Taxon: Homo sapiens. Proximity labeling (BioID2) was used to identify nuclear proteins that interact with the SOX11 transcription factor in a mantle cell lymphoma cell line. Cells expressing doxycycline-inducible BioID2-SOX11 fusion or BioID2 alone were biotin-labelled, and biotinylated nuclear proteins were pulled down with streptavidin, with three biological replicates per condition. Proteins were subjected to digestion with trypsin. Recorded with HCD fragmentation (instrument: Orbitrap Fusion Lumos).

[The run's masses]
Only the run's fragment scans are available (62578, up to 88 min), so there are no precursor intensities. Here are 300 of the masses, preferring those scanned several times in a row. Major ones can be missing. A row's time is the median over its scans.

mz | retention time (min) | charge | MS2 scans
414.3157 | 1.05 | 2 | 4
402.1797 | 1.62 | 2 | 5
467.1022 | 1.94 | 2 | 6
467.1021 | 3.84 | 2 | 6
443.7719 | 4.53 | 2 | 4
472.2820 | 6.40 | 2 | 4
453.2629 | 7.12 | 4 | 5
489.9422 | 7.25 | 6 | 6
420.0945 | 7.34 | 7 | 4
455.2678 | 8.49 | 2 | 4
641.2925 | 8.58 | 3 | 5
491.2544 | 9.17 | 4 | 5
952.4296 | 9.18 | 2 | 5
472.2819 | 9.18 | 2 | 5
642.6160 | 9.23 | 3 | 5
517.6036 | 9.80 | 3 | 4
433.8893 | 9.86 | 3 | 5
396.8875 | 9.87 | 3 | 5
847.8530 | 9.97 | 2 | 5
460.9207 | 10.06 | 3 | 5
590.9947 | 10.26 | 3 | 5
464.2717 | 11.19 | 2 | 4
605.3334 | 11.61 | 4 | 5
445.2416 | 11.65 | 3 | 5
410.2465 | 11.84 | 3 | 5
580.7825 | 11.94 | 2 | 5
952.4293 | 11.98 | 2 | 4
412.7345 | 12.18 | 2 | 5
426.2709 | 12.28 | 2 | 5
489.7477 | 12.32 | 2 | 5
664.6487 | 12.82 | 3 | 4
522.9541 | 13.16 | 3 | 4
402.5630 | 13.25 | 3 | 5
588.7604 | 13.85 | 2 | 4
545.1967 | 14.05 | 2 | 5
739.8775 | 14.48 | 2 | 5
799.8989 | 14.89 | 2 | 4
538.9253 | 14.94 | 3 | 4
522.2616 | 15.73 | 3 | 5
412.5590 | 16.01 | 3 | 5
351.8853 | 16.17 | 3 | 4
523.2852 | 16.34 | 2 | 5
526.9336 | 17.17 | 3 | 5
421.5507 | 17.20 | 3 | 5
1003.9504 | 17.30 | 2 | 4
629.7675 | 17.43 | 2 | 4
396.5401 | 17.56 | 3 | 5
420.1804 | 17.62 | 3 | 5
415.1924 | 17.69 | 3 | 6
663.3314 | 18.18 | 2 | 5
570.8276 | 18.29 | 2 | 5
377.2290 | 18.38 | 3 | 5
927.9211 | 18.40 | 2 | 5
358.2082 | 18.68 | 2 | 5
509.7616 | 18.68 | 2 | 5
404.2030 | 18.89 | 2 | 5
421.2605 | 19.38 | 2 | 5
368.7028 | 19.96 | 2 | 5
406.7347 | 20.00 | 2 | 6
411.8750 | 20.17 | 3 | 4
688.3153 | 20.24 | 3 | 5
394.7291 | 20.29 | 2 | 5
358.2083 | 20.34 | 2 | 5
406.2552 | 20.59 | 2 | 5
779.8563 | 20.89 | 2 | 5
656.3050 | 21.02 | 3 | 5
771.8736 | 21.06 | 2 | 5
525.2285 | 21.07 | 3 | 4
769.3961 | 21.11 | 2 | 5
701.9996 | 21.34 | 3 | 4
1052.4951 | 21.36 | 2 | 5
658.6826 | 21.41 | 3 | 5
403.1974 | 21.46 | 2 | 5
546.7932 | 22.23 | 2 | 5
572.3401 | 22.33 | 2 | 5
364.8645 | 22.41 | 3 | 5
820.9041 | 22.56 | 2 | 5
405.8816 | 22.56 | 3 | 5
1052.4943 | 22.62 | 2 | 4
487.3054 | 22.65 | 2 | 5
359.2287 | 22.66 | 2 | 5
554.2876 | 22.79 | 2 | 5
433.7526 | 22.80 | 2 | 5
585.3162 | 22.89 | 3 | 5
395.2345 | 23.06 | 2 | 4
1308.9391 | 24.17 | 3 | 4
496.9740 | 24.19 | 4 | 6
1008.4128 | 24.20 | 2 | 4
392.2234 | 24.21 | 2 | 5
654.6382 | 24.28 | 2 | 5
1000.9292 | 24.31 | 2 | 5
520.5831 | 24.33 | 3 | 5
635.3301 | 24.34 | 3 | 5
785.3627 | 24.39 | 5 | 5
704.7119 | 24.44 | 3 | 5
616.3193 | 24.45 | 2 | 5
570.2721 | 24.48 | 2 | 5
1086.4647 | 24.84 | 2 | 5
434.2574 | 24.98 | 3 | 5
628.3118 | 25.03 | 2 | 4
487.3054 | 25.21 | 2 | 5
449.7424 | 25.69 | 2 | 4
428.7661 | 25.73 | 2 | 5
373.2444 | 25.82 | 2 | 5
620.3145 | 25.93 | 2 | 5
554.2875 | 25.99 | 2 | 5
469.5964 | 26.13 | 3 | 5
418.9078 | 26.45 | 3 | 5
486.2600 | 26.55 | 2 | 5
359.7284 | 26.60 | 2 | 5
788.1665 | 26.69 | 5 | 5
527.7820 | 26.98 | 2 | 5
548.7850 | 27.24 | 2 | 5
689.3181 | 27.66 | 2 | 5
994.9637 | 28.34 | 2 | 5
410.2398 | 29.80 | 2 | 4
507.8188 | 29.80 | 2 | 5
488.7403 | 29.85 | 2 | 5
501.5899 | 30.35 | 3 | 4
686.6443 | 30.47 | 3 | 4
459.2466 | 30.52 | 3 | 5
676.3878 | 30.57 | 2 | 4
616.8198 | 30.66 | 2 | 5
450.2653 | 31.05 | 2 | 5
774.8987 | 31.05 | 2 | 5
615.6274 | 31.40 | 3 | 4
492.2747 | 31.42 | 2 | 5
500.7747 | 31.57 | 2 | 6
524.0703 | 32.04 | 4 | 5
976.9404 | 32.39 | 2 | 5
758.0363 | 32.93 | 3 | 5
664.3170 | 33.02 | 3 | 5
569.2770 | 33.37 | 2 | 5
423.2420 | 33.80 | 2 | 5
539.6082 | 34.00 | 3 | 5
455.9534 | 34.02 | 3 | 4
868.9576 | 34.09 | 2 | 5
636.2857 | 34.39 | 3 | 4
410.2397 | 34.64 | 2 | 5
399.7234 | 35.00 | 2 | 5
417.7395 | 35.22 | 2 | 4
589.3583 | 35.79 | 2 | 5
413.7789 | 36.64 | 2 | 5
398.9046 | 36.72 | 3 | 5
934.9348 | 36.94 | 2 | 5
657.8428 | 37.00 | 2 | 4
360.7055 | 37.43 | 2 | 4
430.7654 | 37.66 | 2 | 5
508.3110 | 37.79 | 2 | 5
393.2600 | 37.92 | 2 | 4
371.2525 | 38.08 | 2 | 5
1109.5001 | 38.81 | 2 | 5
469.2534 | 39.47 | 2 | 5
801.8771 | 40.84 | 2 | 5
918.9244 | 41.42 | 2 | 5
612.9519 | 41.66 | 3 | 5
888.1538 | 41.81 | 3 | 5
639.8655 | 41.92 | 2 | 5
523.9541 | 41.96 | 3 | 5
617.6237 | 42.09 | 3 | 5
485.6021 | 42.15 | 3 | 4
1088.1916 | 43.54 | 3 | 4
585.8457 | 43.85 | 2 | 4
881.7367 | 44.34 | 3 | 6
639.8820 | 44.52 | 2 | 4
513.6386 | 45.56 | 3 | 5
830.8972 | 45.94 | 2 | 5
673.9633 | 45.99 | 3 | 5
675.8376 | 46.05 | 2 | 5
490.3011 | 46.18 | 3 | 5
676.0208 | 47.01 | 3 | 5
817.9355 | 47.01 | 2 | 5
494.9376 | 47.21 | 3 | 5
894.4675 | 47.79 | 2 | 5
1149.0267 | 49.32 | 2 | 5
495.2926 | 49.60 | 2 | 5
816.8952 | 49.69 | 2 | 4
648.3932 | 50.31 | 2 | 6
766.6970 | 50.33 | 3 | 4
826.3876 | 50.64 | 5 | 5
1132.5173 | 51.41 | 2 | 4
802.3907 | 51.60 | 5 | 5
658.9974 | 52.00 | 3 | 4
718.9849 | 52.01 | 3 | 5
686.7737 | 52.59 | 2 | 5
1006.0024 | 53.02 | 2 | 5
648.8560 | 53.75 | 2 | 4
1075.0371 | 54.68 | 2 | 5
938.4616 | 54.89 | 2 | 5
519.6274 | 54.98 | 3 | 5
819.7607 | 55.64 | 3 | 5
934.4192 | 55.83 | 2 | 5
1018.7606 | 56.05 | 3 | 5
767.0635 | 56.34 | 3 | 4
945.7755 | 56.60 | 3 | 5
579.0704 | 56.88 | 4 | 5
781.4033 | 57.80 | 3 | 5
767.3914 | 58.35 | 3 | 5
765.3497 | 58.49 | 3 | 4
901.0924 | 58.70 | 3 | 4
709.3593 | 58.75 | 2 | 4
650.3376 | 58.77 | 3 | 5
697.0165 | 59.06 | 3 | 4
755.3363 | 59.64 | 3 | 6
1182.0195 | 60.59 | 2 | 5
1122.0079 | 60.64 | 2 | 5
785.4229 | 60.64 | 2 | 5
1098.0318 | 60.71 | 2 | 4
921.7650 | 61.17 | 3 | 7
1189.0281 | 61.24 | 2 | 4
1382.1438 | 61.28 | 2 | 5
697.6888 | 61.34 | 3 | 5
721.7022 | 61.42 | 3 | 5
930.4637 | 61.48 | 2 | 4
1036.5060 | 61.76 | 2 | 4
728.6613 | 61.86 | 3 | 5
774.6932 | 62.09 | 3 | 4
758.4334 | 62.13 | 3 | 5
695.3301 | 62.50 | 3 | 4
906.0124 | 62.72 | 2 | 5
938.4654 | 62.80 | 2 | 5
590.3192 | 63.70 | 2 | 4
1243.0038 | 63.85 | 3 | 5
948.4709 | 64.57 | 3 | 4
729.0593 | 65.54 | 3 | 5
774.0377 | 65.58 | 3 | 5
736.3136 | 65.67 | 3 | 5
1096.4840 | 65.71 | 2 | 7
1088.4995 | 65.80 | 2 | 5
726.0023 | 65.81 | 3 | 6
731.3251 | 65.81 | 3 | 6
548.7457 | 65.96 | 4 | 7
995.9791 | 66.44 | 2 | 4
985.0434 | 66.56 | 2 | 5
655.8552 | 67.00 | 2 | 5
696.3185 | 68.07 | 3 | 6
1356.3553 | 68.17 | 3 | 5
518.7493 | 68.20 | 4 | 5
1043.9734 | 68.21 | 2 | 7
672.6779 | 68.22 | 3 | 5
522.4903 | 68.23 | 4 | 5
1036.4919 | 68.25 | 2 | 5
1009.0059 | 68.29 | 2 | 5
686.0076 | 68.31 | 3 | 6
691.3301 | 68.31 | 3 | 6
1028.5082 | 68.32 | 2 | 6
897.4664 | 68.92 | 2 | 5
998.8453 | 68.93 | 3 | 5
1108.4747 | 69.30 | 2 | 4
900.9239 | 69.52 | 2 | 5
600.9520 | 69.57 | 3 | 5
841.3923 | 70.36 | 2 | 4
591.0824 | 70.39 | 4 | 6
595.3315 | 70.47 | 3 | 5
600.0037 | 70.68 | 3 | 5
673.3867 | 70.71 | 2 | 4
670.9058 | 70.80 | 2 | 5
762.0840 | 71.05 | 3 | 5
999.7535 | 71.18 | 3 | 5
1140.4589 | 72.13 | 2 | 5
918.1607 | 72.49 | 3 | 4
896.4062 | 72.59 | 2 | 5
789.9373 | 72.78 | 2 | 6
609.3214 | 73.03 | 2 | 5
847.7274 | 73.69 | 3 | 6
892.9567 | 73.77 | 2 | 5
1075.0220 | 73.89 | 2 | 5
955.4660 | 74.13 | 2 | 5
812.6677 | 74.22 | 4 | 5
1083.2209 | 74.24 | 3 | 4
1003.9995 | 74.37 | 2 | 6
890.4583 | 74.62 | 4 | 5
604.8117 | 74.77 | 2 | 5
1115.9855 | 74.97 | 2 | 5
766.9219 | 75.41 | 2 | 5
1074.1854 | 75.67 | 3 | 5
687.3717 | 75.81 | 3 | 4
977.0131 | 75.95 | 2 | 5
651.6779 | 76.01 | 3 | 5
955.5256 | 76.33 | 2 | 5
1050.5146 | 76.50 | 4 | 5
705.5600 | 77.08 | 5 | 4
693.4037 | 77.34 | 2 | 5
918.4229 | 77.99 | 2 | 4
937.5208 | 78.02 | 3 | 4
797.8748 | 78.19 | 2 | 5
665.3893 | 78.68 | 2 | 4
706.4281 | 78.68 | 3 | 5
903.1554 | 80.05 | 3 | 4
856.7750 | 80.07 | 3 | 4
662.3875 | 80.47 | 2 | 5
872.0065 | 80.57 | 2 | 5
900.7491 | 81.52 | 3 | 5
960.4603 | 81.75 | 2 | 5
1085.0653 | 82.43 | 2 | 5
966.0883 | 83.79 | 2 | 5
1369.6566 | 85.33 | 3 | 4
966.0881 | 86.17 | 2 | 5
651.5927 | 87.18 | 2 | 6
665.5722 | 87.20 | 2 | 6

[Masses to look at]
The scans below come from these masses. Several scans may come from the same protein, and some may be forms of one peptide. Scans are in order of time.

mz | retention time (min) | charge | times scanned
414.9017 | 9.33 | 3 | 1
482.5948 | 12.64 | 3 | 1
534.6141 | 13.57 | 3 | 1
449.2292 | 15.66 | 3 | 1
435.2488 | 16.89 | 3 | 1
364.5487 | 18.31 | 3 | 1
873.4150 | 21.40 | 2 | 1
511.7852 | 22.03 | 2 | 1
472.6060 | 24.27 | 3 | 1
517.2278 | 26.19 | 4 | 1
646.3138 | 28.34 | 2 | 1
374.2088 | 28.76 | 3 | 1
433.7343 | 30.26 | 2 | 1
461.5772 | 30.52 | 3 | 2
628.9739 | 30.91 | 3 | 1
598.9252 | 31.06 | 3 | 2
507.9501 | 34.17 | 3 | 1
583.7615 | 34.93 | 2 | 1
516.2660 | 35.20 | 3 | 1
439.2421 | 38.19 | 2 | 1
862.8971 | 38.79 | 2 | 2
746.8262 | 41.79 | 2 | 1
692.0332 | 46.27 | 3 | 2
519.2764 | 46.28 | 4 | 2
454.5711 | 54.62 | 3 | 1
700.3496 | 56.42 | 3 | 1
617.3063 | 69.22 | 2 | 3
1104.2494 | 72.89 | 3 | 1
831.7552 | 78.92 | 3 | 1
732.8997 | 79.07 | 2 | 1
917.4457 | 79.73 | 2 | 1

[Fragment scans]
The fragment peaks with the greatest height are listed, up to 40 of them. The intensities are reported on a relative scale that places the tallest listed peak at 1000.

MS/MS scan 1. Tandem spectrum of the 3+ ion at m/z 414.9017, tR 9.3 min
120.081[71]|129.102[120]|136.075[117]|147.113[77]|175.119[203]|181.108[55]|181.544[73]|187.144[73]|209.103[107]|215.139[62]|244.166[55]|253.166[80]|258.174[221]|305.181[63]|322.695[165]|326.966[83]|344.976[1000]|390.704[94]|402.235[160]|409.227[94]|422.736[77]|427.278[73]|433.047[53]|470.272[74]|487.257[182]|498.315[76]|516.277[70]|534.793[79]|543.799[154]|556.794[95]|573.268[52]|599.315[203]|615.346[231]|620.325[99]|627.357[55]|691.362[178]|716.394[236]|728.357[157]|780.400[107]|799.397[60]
Peaks accounted for: 258.17 is y4++ | 599.32 is b5 | 175.12 is y1 | 487.26 is y8++ | 322.70 is y5++ | 728.36 is b6 | 556.79 is y9-NH3++ | 409.23 is p-NH3+++ | 253.17 is b2-NH3 | 534.79 is b9++ | 422.74 is y7++ | 498.32 is y4-NH3 | 470.27 is b4 | 427.28 is y3-NH3 | 799.40 is b7 | 627.36 is y5-NH3
Likeliest peptide: LREAEEALRR - 99%
Protein: Transcription initiation factor TFIID subunit 5 (TAF5, Q15542)
Probably co-isolated: LTVNPGTK, 2+, precursor 415.24. Ions: 147.11 is y1 | 215.14 is b2 | 305.18 is y3 | 402.24 is y4 | 516.28 is y5 | 615.35 is y6 | 716.39 is y7

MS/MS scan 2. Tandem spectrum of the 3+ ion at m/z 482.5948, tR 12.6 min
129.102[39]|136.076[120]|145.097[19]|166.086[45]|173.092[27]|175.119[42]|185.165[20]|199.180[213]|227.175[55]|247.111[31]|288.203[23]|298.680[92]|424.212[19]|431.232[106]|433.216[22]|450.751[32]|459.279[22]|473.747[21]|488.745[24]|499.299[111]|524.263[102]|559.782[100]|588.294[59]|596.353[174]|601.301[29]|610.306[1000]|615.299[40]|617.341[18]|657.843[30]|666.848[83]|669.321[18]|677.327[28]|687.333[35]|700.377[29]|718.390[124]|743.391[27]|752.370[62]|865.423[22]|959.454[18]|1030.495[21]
Peaks accounted for: 610.31 is y11++ | 199.18 is a2 | 431.23 is y7++ | 524.26 is y9++ | 559.78 is y10++ | 666.85 is y12++ | 227.18 is b2 | 175.12 is y1 | 657.84 is y12-H2O++ | 601.30 is y11-H2O++ | 173.09 is int TA | 488.75 is y8++ | 459.28 is y3 | 1030.50 is y9-NH3 | 145.10 is int TA-CO | 959.45 is y8-NH3
Likeliest peptide: LITAADTTAEQRR - 99%
Protein: DNA methyltransferase 1-associated protein 1 (DMAP1, Q9NPF5)

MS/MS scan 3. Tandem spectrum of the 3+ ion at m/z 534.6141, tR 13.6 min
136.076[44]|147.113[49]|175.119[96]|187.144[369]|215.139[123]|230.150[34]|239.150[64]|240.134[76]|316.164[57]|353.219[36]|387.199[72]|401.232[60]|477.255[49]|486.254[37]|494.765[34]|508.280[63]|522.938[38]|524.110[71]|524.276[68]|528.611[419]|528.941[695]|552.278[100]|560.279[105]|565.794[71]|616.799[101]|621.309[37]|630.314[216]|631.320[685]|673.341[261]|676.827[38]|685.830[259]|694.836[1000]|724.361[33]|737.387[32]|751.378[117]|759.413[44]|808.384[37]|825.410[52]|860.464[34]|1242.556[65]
Peaks accounted for: 528.94 is p-NH3+++ | 631.32 is y5 | 528.61 is p-H2O+++ | 673.34 is y11++ | 616.80 is y10++ | 552.28 is y9++ | 175.12 is y1 | 240.13 is b2-NH3 | 387.20 is y3 | 239.15 is b2-H2O | 316.16 is y5++ | 825.41 is b7-H2O | 477.26 is b8-H2O++ | 759.41 is y6 | 486.25 is int KLED | 353.22 is b3-NH3 | 860.46 is y7 | 494.77 is y8++ | 230.15 is int TK | 724.36 is b6-H2O | 737.39 is y12++
Likeliest peptide: QKLEDQTKPFPDR - 99%
Protein: Runt-related transcription factor 3 (RUNX3, Q13761)

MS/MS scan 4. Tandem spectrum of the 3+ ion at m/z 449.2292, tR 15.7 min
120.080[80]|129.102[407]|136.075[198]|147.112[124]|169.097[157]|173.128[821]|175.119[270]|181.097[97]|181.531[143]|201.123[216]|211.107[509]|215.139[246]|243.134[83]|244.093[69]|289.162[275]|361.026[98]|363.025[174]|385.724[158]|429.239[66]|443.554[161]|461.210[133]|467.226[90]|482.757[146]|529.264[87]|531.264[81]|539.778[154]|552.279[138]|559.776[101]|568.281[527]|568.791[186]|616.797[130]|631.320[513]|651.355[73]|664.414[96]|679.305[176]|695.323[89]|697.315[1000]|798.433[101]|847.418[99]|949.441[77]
Relative to scan 3, this peptide measures about 256.15 Da lighter. Shared peaks include scan 3's y1, y5, y9++ and y10++.
Peaks accounted for: 631.32 is y5 | 175.12 is y1 | 215.14 is a2 | 443.55 is p-NH3+++ | 552.28 is y9++ | 616.80 is y10++ | 243.13 is b2 | 120.08 is imm(F)
Likeliest peptide: LEDQTKPFPDR - 90%
Protein: Runt-related transcription factor 3 (RUNX3, Q13761)

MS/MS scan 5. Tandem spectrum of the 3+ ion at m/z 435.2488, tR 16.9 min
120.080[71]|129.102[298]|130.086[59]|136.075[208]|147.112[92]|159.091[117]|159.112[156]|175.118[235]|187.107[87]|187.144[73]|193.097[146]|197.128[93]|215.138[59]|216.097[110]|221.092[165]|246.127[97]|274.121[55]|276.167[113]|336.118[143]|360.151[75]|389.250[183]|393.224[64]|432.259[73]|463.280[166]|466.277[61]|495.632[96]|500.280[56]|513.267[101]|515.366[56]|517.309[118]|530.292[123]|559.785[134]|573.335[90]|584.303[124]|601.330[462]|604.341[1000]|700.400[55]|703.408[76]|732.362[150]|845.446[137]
Peaks accounted for: 604.34 is y5 | 601.33 is b6 | 175.12 is y1 | 389.25 is y3 | 159.11 is int VS-CO | 584.30 is b6-NH3 | 530.29 is b5 | 517.31 is y4 | 276.17 is y2 | 216.10 is int SQ | 513.27 is b5-NH3 | 197.13 is int IT-H2O | 573.34 is a6 | 187.11 is int VS | 703.41 is y6 | 360.15 is int SSNA | 187.14 is int IT-CO | 215.14 is int IT | 500.28 is y4-NH3 | 700.40 is b7
Likeliest peptide: KLSSNAVSQITR - 99%
Protein: ATP-dependent RNA helicase DDX50 (DDX50, Q9BQ39)

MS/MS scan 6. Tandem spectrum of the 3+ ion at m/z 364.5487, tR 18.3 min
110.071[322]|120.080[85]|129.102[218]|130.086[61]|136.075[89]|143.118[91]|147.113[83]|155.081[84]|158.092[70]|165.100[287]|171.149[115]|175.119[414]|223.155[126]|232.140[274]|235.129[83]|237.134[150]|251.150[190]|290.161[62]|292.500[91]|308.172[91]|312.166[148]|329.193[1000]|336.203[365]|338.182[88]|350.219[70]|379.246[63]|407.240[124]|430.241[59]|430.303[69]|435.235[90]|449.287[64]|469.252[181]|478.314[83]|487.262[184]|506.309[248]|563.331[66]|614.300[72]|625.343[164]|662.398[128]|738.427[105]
Peaks accounted for: 329.19 is y3 | 175.12 is y1 | 336.20 is b3 | 110.07 is imm(H) | 165.10 is y3++ | 232.14 is y2 | 506.31 is b5 | 251.15 is int HL | 487.26 is y5 | 469.25 is y5-H2O | 625.34 is y7-H2O | 237.13 is int VH | 312.17 is y3-NH3 | 662.40 is b7 | 223.16 is int HL-CO | 407.24 is int VHLG | 171.15 is a2 | 738.43 is y8-H2O | 308.17 is int HLG | 155.08 is int PG | 478.31 is a5 | 235.13 is y5-H2O++ | 158.09 is y1-NH3 | 350.22 is int VHL | 449.29 is b4 | 430.24 is y4
Likeliest peptide: VVHLGVGTPGR - 99%
Protein: Protein CMSS1 (CMSS1, Q9BQ75)

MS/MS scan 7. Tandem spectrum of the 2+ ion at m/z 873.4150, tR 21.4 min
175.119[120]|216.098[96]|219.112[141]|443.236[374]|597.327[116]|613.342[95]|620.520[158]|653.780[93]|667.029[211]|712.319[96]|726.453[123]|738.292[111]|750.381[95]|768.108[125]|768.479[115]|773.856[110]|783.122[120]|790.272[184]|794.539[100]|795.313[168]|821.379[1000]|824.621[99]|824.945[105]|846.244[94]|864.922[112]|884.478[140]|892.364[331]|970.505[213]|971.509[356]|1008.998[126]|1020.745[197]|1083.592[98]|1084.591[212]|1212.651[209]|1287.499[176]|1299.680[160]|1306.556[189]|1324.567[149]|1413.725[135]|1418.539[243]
Peaks accounted for: 443.24 is y5 | 970.51 is y11 | 175.12 is y1 | 597.33 is y14-H2O++ | 1083.59 is y12 | 613.34 is y7
Likeliest peptide: M(ox)GENSGALSAQAAVGPGGR - 90%
Protein: Runt-related transcription factor 3 (RUNX3, Q13761)

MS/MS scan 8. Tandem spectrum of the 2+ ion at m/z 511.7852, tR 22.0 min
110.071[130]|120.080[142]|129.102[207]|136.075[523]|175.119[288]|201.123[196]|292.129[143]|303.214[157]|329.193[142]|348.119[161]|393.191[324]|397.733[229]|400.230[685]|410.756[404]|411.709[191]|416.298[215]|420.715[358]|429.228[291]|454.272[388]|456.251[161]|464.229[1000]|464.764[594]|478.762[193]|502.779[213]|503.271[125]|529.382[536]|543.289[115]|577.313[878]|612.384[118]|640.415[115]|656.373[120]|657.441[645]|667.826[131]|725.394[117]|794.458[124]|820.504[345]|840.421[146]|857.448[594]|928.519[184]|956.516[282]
Peaks accounted for: 657.44 is y5 | 529.38 is y4 | 136.08 is imm(Y) | 410.76 is y6++ | 454.27 is y7++ | 820.50 is y6 | 175.12 is y1 | 416.30 is y3 | 502.78 is p-H2O++ | 348.12 is b3-H2O | 303.21 is y2 | 503.27 is p-NH3++ | 640.42 is y5-NH3
Likeliest peptide: DSYQLLKR - 99%
Protein: Transcription initiation factor TFIID subunit 5 (TAF5, Q15542)
Probably co-isolated: KREELSNVLAAM(ox)R, 3+, precursor 511.61. Ions: 393.19 is y3 | 464.23 is y4 | 543.29 is b4 | 577.31 is y5 | 656.37 is b5 | 857.45 is b7 | 956.52 is b8

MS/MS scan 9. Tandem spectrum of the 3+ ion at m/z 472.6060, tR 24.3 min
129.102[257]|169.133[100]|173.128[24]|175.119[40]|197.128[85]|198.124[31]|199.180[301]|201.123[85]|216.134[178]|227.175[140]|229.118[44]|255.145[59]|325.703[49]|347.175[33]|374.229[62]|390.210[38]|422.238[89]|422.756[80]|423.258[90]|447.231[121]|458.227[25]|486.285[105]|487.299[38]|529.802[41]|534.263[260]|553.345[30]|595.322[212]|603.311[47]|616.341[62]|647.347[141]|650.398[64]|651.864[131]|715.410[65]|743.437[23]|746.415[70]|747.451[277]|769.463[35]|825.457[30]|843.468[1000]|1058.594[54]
Peaks accounted for: 843.47 is y9 | 199.18 is a2 | 534.26 is y6 | 595.32 is y12++ | 216.13 is int SK | 647.35 is y7 | 227.18 is b2 | 651.86 is y13++ | 447.23 is y5 | 486.29 is y10++ | 169.13 is int PV-CO | 422.24 is y9++ | 197.13 is int PV | 201.12 is int LS | 746.42 is y8 | 1058.59 is y11 | 529.80 is y11++ | 175.12 is y1 | 390.21 is y4 | 769.46 is b7 | 347.18 is int MSK | 198.12 is int SK-H2O | 825.46 is y9-H2O | 173.13 is int LS-CO
Likeliest peptide: ILMSKPVLSGGTGR - 99%
Protein: MYND-type zinc finger-containing chromatin reader ZMYND8 (ZMYND8, Q9ULU4)

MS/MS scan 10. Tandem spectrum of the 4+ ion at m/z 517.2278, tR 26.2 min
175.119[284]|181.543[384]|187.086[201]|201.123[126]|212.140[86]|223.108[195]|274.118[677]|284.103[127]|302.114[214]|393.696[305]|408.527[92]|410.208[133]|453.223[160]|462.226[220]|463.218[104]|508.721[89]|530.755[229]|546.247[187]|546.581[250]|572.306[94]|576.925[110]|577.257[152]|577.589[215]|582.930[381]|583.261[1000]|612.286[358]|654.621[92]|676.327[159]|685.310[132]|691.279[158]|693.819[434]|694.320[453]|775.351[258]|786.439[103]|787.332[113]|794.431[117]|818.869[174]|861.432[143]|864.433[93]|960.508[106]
Peaks accounted for: 274.12 is a2 | 694.32 is y10++ isotope | 693.82 is y10++ | 612.29 is y9++ | 393.70 is y6++ | 175.12 is y1 | 775.35 is y11++ | 546.58 is y12+++ isotope | 530.76 is y8++ | 462.23 is y7++ | 302.11 is b2 | 546.25 is y12+++ | 818.87 is y12++ | 453.22 is y7-H2O++ | 685.31 is y10-NH3++ | 284.10 is b2-H2O | 408.53 is y9+++
Likeliest peptide: DWQSYYYHHPQDRDR - 99%
Protein: Heterogeneous nuclear ribonucleoprotein U-like protein 2 (HNRNPUL2, Q1KMD3)

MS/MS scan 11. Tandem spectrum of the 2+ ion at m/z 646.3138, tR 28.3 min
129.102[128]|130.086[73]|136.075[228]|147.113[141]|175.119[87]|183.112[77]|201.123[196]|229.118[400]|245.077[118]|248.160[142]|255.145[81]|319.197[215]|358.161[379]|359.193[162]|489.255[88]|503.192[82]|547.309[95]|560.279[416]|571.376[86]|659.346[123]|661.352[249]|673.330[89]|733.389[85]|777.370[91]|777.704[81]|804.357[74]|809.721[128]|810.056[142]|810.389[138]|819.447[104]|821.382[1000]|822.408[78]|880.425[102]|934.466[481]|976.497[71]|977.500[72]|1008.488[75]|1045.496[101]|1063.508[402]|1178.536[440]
Peaks accounted for: 821.38 is y7 | 934.47 is y8 | 1178.54 is y10 | 1063.51 is y9 | 229.12 is b2 | 358.16 is b3 | 661.35 is y6 | 319.20 is y3 | 201.12 is a2 | 248.16 is y2 | 147.11 is y1 | 129.10 is y1-H2O | 245.08 is int DE | 1045.50 is y9-H2O | 547.31 is y5 | 503.19 is int LC(cam)ND | 804.36 is y7-NH3 | 130.09 is y1-NH3
Likeliest peptide: LDELC(cam)NDIATK - 99%
Protein: Bromodomain-containing protein 8 (BRD8, Q9H0E9)

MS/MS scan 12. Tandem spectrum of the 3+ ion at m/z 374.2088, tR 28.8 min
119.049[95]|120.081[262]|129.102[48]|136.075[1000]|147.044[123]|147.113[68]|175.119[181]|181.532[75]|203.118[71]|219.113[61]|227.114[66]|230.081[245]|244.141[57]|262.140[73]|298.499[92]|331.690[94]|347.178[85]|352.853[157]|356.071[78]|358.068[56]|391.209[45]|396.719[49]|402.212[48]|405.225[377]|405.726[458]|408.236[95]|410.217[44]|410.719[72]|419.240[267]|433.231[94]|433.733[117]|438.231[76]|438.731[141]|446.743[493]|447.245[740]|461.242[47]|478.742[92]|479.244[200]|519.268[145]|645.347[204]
Peaks accounted for: 120.08 is imm(F) | 479.24 is b8-NH3++ | 519.27 is b4 | 262.14 is y2 | 147.11 is y1 | 227.11 is b2-NH3 | 244.14 is b2 | 129.10 is y1-H2O | 391.21 is b3
Likeliest peptide: SRFQLNLDK - 90%
Protein: MYND-type zinc finger-containing chromatin reader ZMYND8 (ZMYND8, Q9ULU4)

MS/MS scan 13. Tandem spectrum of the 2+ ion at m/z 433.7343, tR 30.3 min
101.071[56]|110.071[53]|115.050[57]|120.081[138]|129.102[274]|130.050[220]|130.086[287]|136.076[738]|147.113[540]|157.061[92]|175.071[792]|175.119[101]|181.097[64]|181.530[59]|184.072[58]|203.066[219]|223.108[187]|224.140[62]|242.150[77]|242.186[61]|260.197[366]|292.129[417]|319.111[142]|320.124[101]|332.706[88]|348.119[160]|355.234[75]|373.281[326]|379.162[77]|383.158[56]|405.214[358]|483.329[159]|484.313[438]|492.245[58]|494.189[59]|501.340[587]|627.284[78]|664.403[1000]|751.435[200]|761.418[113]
Compared with scan 8, the neutral mass is about 156.10 Da lighter. Shifted by that mass: scan 8's y2 to 147.11 (y1 here), y3 to 260.20 (y2 here), y4 to 373.28 (y3 here), y5 to 501.34 (y4 here), y6 to 664.40 (y5 here).
Peaks accounted for: 664.40 is y5 | 175.07 is a2 | 136.08 is imm(Y) | 501.34 is y4 | 147.11 is y1 | 484.31 is y4-NH3 | 292.13 is int YQ | 260.20 is y2 | 405.21 is int YQL | 373.28 is y3 | 130.09 is y1-NH3 | 129.10 is y1-H2O | 203.07 is b2 | 751.44 is y6 | 348.12 is b3-H2O | 483.33 is y4-H2O | 332.71 is y5++ | 242.15 is int QL | 379.16 is int SYQ | 355.23 is int QLL | 242.19 is y2-H2O | 494.19 is b4 | 492.25 is int SYQL | 101.07 is imm(Q)
Likeliest peptide: DSYQLLK - 99%
Protein: Transcription initiation factor TFIID subunit 5 (TAF5, Q15542)

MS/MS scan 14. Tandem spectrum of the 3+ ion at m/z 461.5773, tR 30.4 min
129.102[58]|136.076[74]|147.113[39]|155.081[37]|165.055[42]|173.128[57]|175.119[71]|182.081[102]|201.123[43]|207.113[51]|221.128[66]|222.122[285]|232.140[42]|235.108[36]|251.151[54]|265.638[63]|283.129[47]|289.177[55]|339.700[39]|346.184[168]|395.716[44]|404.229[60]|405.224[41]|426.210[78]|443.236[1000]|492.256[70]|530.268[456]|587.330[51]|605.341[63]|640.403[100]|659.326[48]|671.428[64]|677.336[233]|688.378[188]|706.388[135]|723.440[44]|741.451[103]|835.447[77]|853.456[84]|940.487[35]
Peaks accounted for: 443.24 is y4 | 530.27 is y5 | 222.12 is y4++ | 677.34 is y6 | 688.38 is b7-H2O | 346.18 is y3 | 706.39 is b7 | 853.46 is b8 | 426.21 is y4-NH3 | 835.45 is b8-H2O | 175.12 is y1 | 492.26 is b5 | 265.64 is y5++ | 605.34 is b6 | 173.13 is int SL-CO | 251.15 is int IH | 587.33 is b6-H2O | 207.11 is int FS-CO | 659.33 is y6-H2O | 201.12 is int SL | 232.14 is y2 | 405.22 is b4 | 155.08 is b2 | 235.11 is int FS | 940.49 is b9
Likeliest peptide: GPIHSLTFSPNGR - 99%
Protein: Transcription initiation factor TFIID subunit 5 (TAF5, Q15542)

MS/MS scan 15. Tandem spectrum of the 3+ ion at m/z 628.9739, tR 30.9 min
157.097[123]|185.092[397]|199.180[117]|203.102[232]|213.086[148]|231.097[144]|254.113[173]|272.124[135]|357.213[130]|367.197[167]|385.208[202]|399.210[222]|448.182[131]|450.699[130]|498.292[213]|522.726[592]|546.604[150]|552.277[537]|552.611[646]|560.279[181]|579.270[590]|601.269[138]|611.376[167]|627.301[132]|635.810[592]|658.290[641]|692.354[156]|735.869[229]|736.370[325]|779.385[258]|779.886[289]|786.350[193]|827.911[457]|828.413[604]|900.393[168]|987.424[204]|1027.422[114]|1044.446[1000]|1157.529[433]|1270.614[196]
Peaks accounted for: 1044.45 is y10 | 552.61 is y16+++ isotope | 658.29 is y6 | 828.41 is y16++ isotope | 635.81 is y12++ | 522.73 is y10++ | 579.27 is y11++ | 552.28 is y16+++ | 827.91 is y16++ | 1157.53 is y11 | 185.09 is int PS | 736.37 is y14++ isotope | 779.89 is y15++ isotope | 779.39 is y15++ | 203.10 is a2 | 735.87 is y14++ | 399.21 is y3 | 498.29 is int PSSIL | 987.42 is y9 | 385.21 is int PSSI | 1270.61 is y12 | 786.35 is y7 | 254.11 is int PSS-H2O | 900.39 is y8 | 611.38 is int PSSILL | 692.35 is y13++ | 213.09 is b2-H2O | 231.10 is b2 | 601.27 is y5 | 272.12 is int PSS | 627.30 is y12-NH3++ | 450.70 is y8++ | 157.10 is int PS-CO | 1027.42 is y10-NH3
Likeliest peptide: ETPSSILLGSNQGSDHSR - 99%
Protein: MYND-type zinc finger-containing chromatin reader ZMYND8 (ZMYND8, Q9ULU4)

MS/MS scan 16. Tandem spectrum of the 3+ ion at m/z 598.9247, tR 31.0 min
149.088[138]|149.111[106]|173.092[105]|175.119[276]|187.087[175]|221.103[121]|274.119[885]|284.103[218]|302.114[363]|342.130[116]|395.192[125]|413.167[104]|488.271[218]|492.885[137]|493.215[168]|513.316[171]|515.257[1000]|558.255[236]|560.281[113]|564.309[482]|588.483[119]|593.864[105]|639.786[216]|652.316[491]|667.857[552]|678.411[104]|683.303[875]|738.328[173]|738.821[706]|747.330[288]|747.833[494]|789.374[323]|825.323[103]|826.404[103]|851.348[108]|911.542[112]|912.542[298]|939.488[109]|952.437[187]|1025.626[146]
Relative to scan 10, the neutral mass is about 271.13 Da lighter. The peaks in common include that scan's b2 and y1. Shifted by that mass, divided by the ion's charge: scan 10's y8++ to 395.19 (y6++ here), y10++ to 558.26 (y8++ here), y11++ to 639.79 (y9++ here), y12++ to 683.30 (y10++ here).
Peaks accounted for: 515.26 is y4 | 274.12 is a2 | 683.30 is y10++ | 738.82 is y11-NH3++ | 747.83 is y11++ isotope | 652.32 is y5 | 302.11 is b2 | 789.37 is y6 | 747.33 is y11++ | 175.12 is y1 | 558.26 is y8++ | 284.10 is b2-H2O | 639.79 is y9++ | 952.44 is y7 | 738.33 is y11-H2O++ | 395.19 is y6++ | 825.32 is b6-H2O
Likeliest peptide: DWQSYYYHHPQDR - 99%
Protein: Heterogeneous nuclear ribonucleoprotein U-like protein 2 (HNRNPUL2, Q1KMD3)

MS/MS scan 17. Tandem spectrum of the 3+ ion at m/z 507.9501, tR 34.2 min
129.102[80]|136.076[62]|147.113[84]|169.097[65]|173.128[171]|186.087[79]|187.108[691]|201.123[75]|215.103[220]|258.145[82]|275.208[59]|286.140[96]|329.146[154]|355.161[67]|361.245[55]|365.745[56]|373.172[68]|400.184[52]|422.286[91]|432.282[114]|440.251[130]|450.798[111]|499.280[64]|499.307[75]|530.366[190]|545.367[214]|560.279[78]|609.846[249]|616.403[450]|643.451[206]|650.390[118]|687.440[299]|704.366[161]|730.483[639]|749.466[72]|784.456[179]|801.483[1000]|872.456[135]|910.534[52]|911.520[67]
Peaks accounted for: 704.37 is y6 | 872.46 is y8 | 440.25 is b4 | 650.39 is b6 | 147.11 is y1 | 129.10 is y1-H2O
Likeliest peptide: DKPVPLPAPEMTVK - 90%
Protein: Bromodomain-containing protein 8 (BRD8, Q9H0E9)

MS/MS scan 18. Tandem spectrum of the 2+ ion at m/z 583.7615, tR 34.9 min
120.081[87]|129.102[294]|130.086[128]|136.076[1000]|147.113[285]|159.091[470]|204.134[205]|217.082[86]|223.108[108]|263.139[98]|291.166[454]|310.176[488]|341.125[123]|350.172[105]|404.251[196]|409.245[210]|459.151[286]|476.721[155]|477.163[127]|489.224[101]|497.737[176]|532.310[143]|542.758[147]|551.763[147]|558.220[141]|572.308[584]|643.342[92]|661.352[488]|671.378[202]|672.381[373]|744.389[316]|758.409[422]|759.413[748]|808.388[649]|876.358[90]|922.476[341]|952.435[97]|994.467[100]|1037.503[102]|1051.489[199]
Peaks accounted for: 808.39 is y7 | 661.35 is y6 | 159.09 is imm(W) | 291.17 is y3 | 744.39 is y7-CH4SO | 129.10 is y1-H2O | 147.11 is y1 | 204.13 is y2 | 1051.49 is y9 | 404.25 is y4 | 497.74 is y8++ | 551.76 is p-CH4SO++ | 532.31 is y5 | 130.09 is y1-NH3 | 341.13 is b3-H2O | 489.22 is y8-NH3++ | 994.47 is y8 | 643.34 is y6-H2O | 876.36 is b7
Likeliest peptide: N(deam)GWM(ox)EQISGK - 99%
Protein: Heterochromatin protein 1-binding protein 3 (HP1BP3, Q5SSJ5)

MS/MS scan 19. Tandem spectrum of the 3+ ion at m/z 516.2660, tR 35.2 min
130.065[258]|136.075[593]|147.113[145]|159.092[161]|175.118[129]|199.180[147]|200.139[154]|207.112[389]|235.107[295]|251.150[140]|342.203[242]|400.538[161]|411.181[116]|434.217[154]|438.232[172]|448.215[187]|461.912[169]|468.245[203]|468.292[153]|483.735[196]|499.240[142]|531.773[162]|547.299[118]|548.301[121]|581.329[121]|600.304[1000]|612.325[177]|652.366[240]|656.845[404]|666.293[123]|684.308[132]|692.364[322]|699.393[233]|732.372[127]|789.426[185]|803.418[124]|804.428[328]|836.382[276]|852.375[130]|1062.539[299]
Peaks accounted for: 600.30 is y10++ | 136.08 is imm(Y) | 656.85 is y11++ | 207.11 is a2 | 692.36 is y12++ | 1062.54 is y9 | 235.11 is b2 | 652.37 is y6 | 468.25 is y4 | 483.74 is b8++ | 448.22 is b7++ | 789.43 is y7 | 438.23 is y11+++ | 461.91 is y12+++ | 531.77 is y9++ | 400.54 is y10+++ | 147.11 is y1 | 251.15 is int IH | 581.33 is y5 | 411.18 is int IHC(cam)
Likeliest peptide: YAIHC(cam)IHAIFSSK - 99%
Protein: Sister chromatid cohesion protein PDS5 homolog B (PDS5B, Q9NTI5)

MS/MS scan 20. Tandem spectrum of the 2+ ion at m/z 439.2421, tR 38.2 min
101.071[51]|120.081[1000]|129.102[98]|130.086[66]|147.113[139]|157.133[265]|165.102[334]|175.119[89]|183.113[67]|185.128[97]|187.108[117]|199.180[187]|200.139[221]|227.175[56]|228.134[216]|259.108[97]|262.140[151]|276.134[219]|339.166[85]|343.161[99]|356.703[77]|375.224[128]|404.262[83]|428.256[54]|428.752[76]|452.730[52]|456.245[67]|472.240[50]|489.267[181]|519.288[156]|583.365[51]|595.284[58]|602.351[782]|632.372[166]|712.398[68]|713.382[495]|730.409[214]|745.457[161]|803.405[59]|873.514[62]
Compared with scan 12, this peptide measures about 243.13 Da lighter. Shared peaks include scan 12's y1 and y2. Shifted by that mass: that scan's b4 to 276.13 (b2 here).
Peaks accounted for: 120.08 is imm(F) | 602.35 is y5 | 713.38 is y6-NH3 | 200.14 is int LN-CO | 276.13 is b2 | 228.13 is int LN | 730.41 is y6 | 489.27 is y4 | 262.14 is y2 | 147.11 is y1 | 375.22 is y3 | 343.16 is int NLD | 129.10 is y1-H2O | 259.11 is b2-NH3 | 356.70 is y6-H2O++ | 712.40 is y6-H2O | 456.25 is int LNLD | 130.09 is y1-NH3 | 101.07 is imm(Q) | 472.24 is y4-NH3
Likeliest peptide: FQLNLDK - 99%
Protein: MYND-type zinc finger-containing chromatin reader ZMYND8 (ZMYND8, Q9ULU4)

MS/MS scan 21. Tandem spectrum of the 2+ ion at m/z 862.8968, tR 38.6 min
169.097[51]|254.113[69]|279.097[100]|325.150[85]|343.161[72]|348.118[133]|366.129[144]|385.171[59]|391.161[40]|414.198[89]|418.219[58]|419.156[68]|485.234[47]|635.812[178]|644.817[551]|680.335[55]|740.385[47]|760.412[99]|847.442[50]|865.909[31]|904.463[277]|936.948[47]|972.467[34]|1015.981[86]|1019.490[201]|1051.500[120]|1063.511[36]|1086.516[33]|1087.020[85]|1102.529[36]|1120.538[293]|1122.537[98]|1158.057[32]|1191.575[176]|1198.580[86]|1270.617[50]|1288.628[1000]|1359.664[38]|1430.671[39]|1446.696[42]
Peaks accounted for: no ion series assigned
Likeliest peptide: unassigned

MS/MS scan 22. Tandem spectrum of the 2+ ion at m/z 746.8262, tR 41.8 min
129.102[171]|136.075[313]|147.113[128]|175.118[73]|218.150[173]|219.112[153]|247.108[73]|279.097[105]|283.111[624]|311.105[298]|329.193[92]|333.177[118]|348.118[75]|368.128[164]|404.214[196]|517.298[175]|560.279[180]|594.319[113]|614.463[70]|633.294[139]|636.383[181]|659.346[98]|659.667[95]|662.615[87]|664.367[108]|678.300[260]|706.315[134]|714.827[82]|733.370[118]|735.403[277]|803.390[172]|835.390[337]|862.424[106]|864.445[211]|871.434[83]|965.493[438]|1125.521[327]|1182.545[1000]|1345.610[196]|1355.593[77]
Peaks accounted for: 1182.55 is y11 | 283.11 is a2 | 965.49 is y9 | 1125.52 is y10 | 136.08 is imm(Y) | 311.11 is b2 | 735.40 is y7 | 864.45 is y8 | 404.21 is y4 | 1345.61 is y12 | 517.30 is y5 | 218.15 is y2 | 129.10 is y1-H2O | 368.13 is b3 | 219.11 is int AF | 147.11 is y1 | 333.18 is y3 | 664.37 is y6 | 714.83 is p-CH4SO++ | 247.11 is b2-CH4SO
Likeliest peptide: M(ox)YGC(cam)TEAFLADAK - 99%
Protein: MYND-type zinc finger-containing chromatin reader ZMYND8 (ZMYND8, Q9ULU4)

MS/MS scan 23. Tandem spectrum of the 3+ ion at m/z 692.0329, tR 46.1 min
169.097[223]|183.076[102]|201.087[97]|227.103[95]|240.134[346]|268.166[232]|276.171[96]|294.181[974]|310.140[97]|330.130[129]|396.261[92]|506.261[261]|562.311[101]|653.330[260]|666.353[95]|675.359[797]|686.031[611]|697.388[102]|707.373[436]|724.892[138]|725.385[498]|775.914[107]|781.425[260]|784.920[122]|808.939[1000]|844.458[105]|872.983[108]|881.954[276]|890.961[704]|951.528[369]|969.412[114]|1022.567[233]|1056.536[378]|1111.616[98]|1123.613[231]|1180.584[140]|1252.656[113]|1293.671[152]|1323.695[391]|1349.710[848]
Peaks accounted for: 808.94 is y15++ | 294.18 is y2 | 1349.71 is y12 | 675.36 is y12++ | 890.96 is b17++ | 686.03 is p-H2O+++ | 725.39 is b7 | 707.37 is b7-H2O | 951.53 is y8 | 881.95 is b17-H2O++ | 506.26 is y4 | 781.43 is y6 | 653.33 is y5 | 1022.57 is y9 | 268.17 is int PAV | 1123.61 is y10 | 169.10 is int PA | 1293.67 is b13 | 1180.58 is b12 | 724.89 is y13++ | 330.13 is b3 | 784.92 is b15++ | 1252.66 is y11 | 872.98 is y16++ | 775.91 is b15-H2O++ | 183.08 is b2-H2O | 697.39 is a7 | 562.31 is y10++ | 201.09 is b2 | 276.17 is y2-H2O | 227.10 is int PE | 666.35 is y12-H2O++ | 396.26 is int KPAV
Likeliest peptide: EAEKPAVPETAGIKFPDFK - 99%
Protein: DNA methyltransferase 1-associated protein 1 (DMAP1, Q9NPF5)

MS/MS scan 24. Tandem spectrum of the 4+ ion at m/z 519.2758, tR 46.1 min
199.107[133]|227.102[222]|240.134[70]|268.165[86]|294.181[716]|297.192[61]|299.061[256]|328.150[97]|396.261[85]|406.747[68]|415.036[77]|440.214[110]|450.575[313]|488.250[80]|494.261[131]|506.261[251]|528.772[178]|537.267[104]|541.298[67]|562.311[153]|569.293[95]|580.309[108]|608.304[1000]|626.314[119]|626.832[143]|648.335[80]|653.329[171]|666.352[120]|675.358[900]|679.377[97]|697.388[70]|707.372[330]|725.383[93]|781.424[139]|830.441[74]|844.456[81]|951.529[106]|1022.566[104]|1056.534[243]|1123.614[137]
The same neutral mass as scan 23, in a different charge state and at about the same time. Recurring here: that scan's y4, y5, y6, y8, y9, y10, y10++ and y12++.
Peaks accounted for: 608.30 is b6-H2O | 675.36 is y12++ | 294.18 is y2 | 707.37 is b7-H2O | 450.58 is y12+++ | 506.26 is y4 | 227.10 is int PE | 653.33 is y5 | 562.31 is y10++ | 626.83 is y11++ | 781.42 is y6 | 1123.61 is y10 | 199.11 is int PE-CO | 494.26 is int PAVPE | 666.35 is y12-H2O++ | 626.31 is b6 | 440.21 is b4-H2O | 951.53 is y8 | 537.27 is b5-H2O | 1022.57 is y9 | 328.15 is int PET | 569.29 is int PETAGI | 725.38 is b7 | 268.17 is int PAV | 396.26 is int KPAV | 488.25 is y4-H2O | 697.39 is a7 | 297.19 is int KPA
Likeliest peptide: EAEKPAVPETAGIKFPDFK - 99%
Protein: DNA methyltransferase 1-associated protein 1 (DMAP1, Q9NPF5)

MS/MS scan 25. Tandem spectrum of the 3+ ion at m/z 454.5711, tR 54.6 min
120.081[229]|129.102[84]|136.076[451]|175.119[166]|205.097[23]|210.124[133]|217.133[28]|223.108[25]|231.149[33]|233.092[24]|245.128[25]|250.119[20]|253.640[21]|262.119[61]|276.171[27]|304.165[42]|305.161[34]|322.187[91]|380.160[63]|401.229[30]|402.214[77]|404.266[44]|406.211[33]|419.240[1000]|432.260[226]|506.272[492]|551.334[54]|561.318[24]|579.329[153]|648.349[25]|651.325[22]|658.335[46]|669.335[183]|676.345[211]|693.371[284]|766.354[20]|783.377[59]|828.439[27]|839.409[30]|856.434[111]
Peaks accounted for: 419.24 is y3 | 506.27 is y4 | 136.08 is imm(Y) | 693.37 is b6 | 120.08 is imm(F) | 432.26 is b4 | 676.35 is b6-NH3 | 669.34 is y5 | 175.12 is y1 | 579.33 is b5 | 210.12 is y3++ | 856.43 is b7 | 322.19 is y2 | 402.21 is y3-NH3 | 262.12 is int FN | 783.38 is y6 | 551.33 is a5 | 404.27 is a4 | 304.17 is int FGV | 305.16 is y2-NH3 | 839.41 is b7-NH3 | 401.23 is y3-H2O | 828.44 is a7 | 276.17 is b2 | 245.13 is y4-NH3++ | 561.32 is b5-H2O | 205.10 is int FG | 651.33 is y5-H2O | 253.64 is y4++ | 766.35 is y6-NH3
Likeliest peptide: KFGVFNYSPFR - 99%
Protein: MYND-type zinc finger-containing chromatin reader ZMYND8 (ZMYND8, Q9ULU4)

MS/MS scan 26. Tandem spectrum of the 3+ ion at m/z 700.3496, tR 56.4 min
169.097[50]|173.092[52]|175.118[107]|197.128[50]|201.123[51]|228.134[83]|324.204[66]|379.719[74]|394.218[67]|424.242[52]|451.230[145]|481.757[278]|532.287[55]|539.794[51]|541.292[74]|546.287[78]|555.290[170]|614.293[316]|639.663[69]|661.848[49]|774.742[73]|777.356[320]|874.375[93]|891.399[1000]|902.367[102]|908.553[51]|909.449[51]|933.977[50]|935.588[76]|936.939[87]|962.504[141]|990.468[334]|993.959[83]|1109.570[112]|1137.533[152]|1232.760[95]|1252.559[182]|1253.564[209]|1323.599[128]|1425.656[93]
Peaks accounted for: 891.40 is y6 | 990.47 is y7 | 777.36 is y5 | 614.29 is y4 | 481.76 is b9++ | 1253.56 is y9 isotope | 1252.56 is y9 | 555.29 is b10++ | 1137.53 is y8 | 451.23 is y3 | 962.50 is b9 | 1323.60 is y10 | 1109.57 is b10 | 175.12 is y1 | 874.38 is y6-NH3 | 546.29 is b10-H2O++ | 379.72 is b7-H2O++ | 394.22 is b3 | 424.24 is b8++ | 173.09 is int TA | 169.10 is int PA | 661.85 is b12++
Likeliest peptide: HKQPALTADFVNYYFER - 99%
Protein: PHD finger protein 14 (PHF14, O94880)

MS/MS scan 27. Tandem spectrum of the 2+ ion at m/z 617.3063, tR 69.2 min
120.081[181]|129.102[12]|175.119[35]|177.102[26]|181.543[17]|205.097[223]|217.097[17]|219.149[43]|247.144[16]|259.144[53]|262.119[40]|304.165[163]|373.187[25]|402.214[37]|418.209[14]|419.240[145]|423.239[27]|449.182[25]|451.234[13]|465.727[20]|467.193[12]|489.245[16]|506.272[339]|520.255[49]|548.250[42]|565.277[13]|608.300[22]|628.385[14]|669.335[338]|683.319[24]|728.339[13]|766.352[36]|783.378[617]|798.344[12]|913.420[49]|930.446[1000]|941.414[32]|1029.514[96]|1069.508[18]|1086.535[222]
Against scan 25, this peptide measures about 128.09 Da lighter. Shared peaks include scan 25's y1, y3, y4, y5 and y6. Shifted by that mass: scan 25's b4 to 304.17 (b3 here), b5 to 451.23 (b4 here), b6 to 565.28 (b5 here), b7 to 728.34 (b6 here).
Peaks accounted for: 930.45 is y7 | 783.38 is y6 | 506.27 is y4 | 669.34 is y5 | 205.10 is b2 | 1086.54 is y9 | 120.08 is imm(F) | 304.17 is b3 | 419.24 is y3 | 1029.51 is y8 | 913.42 is y7-NH3 | 219.15 is int VF-CO | 548.25 is b5-NH3 | 262.12 is int FN | 402.21 is y3-NH3 | 766.35 is y6-NH3 | 175.12 is y1 | 423.24 is a4 | 177.10 is a2 | 608.30 is p-H2O++ | 465.73 is y7++ | 1069.51 is y9-NH3 | 247.14 is int VF | 489.25 is y4-NH3 | 418.21 is int GVFN | 565.28 is b5 | 728.34 is b6 | 451.23 is b4 | 798.34 is b7-NH3
Likeliest peptide: FGVFNYSPFR - 99%
Protein: MYND-type zinc finger-containing chromatin reader ZMYND8 (ZMYND8, Q9ULU4)

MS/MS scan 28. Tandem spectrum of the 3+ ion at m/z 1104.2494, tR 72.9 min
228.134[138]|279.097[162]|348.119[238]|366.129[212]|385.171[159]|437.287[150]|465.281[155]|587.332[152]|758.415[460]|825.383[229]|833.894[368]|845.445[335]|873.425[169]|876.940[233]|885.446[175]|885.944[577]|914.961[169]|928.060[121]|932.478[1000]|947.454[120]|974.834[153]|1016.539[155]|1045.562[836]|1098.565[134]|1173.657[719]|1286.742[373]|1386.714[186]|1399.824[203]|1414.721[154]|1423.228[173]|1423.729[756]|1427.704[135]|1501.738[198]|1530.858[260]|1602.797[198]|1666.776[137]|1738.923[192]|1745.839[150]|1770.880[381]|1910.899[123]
Peaks accounted for: no ion series assigned
Likeliest peptide: no reliable match
Some peaks fit a peptide that may have been co-isolated: IITHPNFNGNTLDNDIMLIKLSSPATLNSR, 3+, precursor 1103.91. Ions: 465.28 is b4 | 758.42 is y7 | 845.45 is y8 | 932.48 is y9 | 1045.56 is y10 | 1173.66 is y11 | 1286.74 is y12 | 1399.82 is y13 | 1530.86 is y14 | 1666.78 is b15 | 1910.90 is b17

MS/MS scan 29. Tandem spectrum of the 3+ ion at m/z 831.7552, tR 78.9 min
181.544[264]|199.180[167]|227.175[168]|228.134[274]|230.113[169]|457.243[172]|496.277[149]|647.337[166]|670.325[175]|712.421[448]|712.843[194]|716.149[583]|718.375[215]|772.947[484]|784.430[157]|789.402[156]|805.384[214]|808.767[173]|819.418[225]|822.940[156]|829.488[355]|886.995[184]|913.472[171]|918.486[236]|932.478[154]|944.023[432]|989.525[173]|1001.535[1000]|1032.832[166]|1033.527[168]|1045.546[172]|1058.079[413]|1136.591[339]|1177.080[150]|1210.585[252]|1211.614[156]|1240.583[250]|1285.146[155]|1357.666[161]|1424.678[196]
Peaks accounted for: 1136.59 is y11 | 1240.58 is b11-H2O | 918.49 is y9 | 819.42 is y8 | 718.38 is y7 | 670.33 is b12-H2O++ | 989.53 is y10 | 457.24 is b8++ | 913.47 is b8 | 647.34 is y6 | 1357.67 is b12 | 784.43 is b7
Likeliest peptide: DRIQSALEEESVFAVTAVNASEK - 90%
Protein: Nuclear pore complex protein Nup107 (NUP107, P57740)

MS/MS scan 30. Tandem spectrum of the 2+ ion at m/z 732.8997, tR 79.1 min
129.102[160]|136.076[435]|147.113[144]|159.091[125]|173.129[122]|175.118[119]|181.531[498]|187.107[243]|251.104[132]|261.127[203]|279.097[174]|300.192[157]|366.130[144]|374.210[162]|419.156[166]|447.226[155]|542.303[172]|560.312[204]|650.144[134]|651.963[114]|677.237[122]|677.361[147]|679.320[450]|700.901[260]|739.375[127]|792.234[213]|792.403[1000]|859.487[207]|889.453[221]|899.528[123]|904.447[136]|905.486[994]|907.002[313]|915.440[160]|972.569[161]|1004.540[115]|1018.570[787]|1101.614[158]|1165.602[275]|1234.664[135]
Peaks accounted for: 792.40 is y7 | 905.49 is y8 | 1018.57 is y9 | 679.32 is y6 | 1165.60 is y10 | 700.90 is p-CH4SO++ | 187.11 is b2 | 560.31 is b5 | 261.13 is int LM(ox) | 542.30 is b5-H2O | 374.21 is int LM(ox)L | 1101.61 is y10-CH4SO | 300.19 is b3 | 447.23 is b4 | 175.12 is y1
Likeliest peptide: SVLM(ox)LIIC(cam)SSAVR - 99%
Protein: Protein CMSS1 (CMSS1, Q9BQ75)

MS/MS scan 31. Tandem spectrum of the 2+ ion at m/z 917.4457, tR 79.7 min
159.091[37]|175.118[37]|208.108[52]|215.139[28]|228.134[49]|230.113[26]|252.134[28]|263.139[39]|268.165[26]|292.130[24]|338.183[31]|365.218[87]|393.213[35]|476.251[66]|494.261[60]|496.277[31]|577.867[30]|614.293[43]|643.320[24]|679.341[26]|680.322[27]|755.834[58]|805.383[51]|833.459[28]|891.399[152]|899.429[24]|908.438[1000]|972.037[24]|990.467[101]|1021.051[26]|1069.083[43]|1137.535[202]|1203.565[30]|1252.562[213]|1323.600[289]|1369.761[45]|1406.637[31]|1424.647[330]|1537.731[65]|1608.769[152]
Relative to scan 26, this peptide measures about 265.15 Da lighter. Recurring here: scan 26's y1, y4, y6, y7, y8, y9 and y10.
Peaks accounted for: 908.44 is p-H2O++ | 1424.65 is y11 | 1323.60 is y10 | 1252.56 is y9 | 1137.54 is y8 | 1608.77 is y13 | 891.40 is y6 | 990.47 is y7 | 1537.73 is y12 | 494.26 is b5-NH3 | 208.11 is b2-H2O | 614.29 is y4 | 175.12 is y1 | 393.21 is b4-NH3 | 1406.64 is y11-H2O | 1203.57 is b11-NH3 | 215.14 is int LT | 680.32 is b7-NH3 | 679.34 is b7-H2O
Likeliest peptide: QPALTADFVNYYFER - 99%
Protein: PHD finger protein 14 (PHF14, O94880)

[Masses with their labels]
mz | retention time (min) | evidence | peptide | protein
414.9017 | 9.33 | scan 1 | LREAEEALRR | TAF5
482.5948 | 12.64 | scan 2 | LITAADTTAEQRR | DMAP1
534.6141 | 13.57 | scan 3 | QKLEDQTKPFPDR | RUNX3
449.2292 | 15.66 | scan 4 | LEDQTKPFPDR | RUNX3
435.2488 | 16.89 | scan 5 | KLSSNAVSQITR | DDX50
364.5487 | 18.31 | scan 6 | VVHLGVGTPGR | CMSS1
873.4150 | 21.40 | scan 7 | M(ox)GENSGALSAQAAVGPGGR | RUNX3
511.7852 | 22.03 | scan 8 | DSYQLLKR | TAF5
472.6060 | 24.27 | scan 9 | ILMSKPVLSGGTGR | ZMYND8
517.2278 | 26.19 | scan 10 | DWQSYYYHHPQDRDR | HNRNPUL2
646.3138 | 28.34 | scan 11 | LDELC(cam)NDIATK | BRD8
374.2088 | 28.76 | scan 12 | SRFQLNLDK | ZMYND8
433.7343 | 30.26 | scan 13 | DSYQLLK | TAF5
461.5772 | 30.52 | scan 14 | GPIHSLTFSPNGR | TAF5
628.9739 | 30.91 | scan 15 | ETPSSILLGSNQGSDHSR | ZMYND8
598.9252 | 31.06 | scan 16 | DWQSYYYHHPQDR | HNRNPUL2
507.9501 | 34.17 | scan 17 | DKPVPLPAPEMTVK | BRD8
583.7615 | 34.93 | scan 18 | N(deam)GWM(ox)EQISGK | HP1BP3
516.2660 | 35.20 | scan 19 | YAIHC(cam)IHAIFSSK | PDS5B
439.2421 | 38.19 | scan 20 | FQLNLDK | ZMYND8
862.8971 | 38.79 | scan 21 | unknown | -
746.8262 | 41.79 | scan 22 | M(ox)YGC(cam)TEAFLADAK | ZMYND8
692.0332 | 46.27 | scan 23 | EAEKPAVPETAGIKFPDFK | DMAP1
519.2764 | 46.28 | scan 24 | EAEKPAVPETAGIKFPDFK | DMAP1
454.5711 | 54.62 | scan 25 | KFGVFNYSPFR | ZMYND8
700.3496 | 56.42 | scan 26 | HKQPALTADFVNYYFER | PHF14
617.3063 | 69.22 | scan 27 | FGVFNYSPFR | ZMYND8
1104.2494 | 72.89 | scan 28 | unknown | -
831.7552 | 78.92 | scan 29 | DRIQSALEEESVFAVTAVNASEK | NUP107
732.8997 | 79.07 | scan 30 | SVLM(ox)LIIC(cam)SSAVR | CMSS1
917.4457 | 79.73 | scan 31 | QPALTADFVNYYFER | PHF14

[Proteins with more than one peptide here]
- Scans 1, 8, 13 and 14: 4 peptides of Transcription initiation factor TFIID subunit 5 (TAF5, Q15542). These scans cover residues 109-118, 312-319 and 670-682 of its 800 residues.
- Scans 2, 23 and 24: 2 peptides of DNA methyltransferase 1-associated protein 1 (DMAP1, Q9NPF5). These scans cover residues 271-283 and 298-316 of its 467 residues.
- Scans 3, 4 and 7: 3 peptides of Runt-related transcription factor 3 (RUNX3, Q13761). These scans cover residues 29-47 and 185-197 of its 415 residues.
- Scans 6 and 30: 2 peptides of Protein CMSS1 (CMSS1, Q9BQ75). These scans cover residues 155-167 and 205-215 of its 279 residues.
- Scans 9, 12, 15, 20, 22, 25 and 27: 7 peptides of MYND-type zinc finger-containing chromatin reader ZMYND8 (ZMYND8, Q9ULU4). These scans cover residues 206-218, 356-366, 409-422, 554-562 and 1128-1145 of its 1186 residues.
- Scans 10 and 16: 2 peptides of Heterogeneous nuclear ribonucleoprotein U-like protein 2 (HNRNPUL2, Q1KMD3). These scans cover residues 721-735 of its 747 residues.
- Scans 11 and 17: 2 peptides of Bromodomain-containing protein 8 (BRD8, Q9H0E9). These scans cover residues 138-148 and 468-481 of its 1235 residues.
- Scans 26 and 31: 2 peptides of PHD finger protein 14 (PHF14, O94880). These scans cover residues 610-626 of its 948 residues.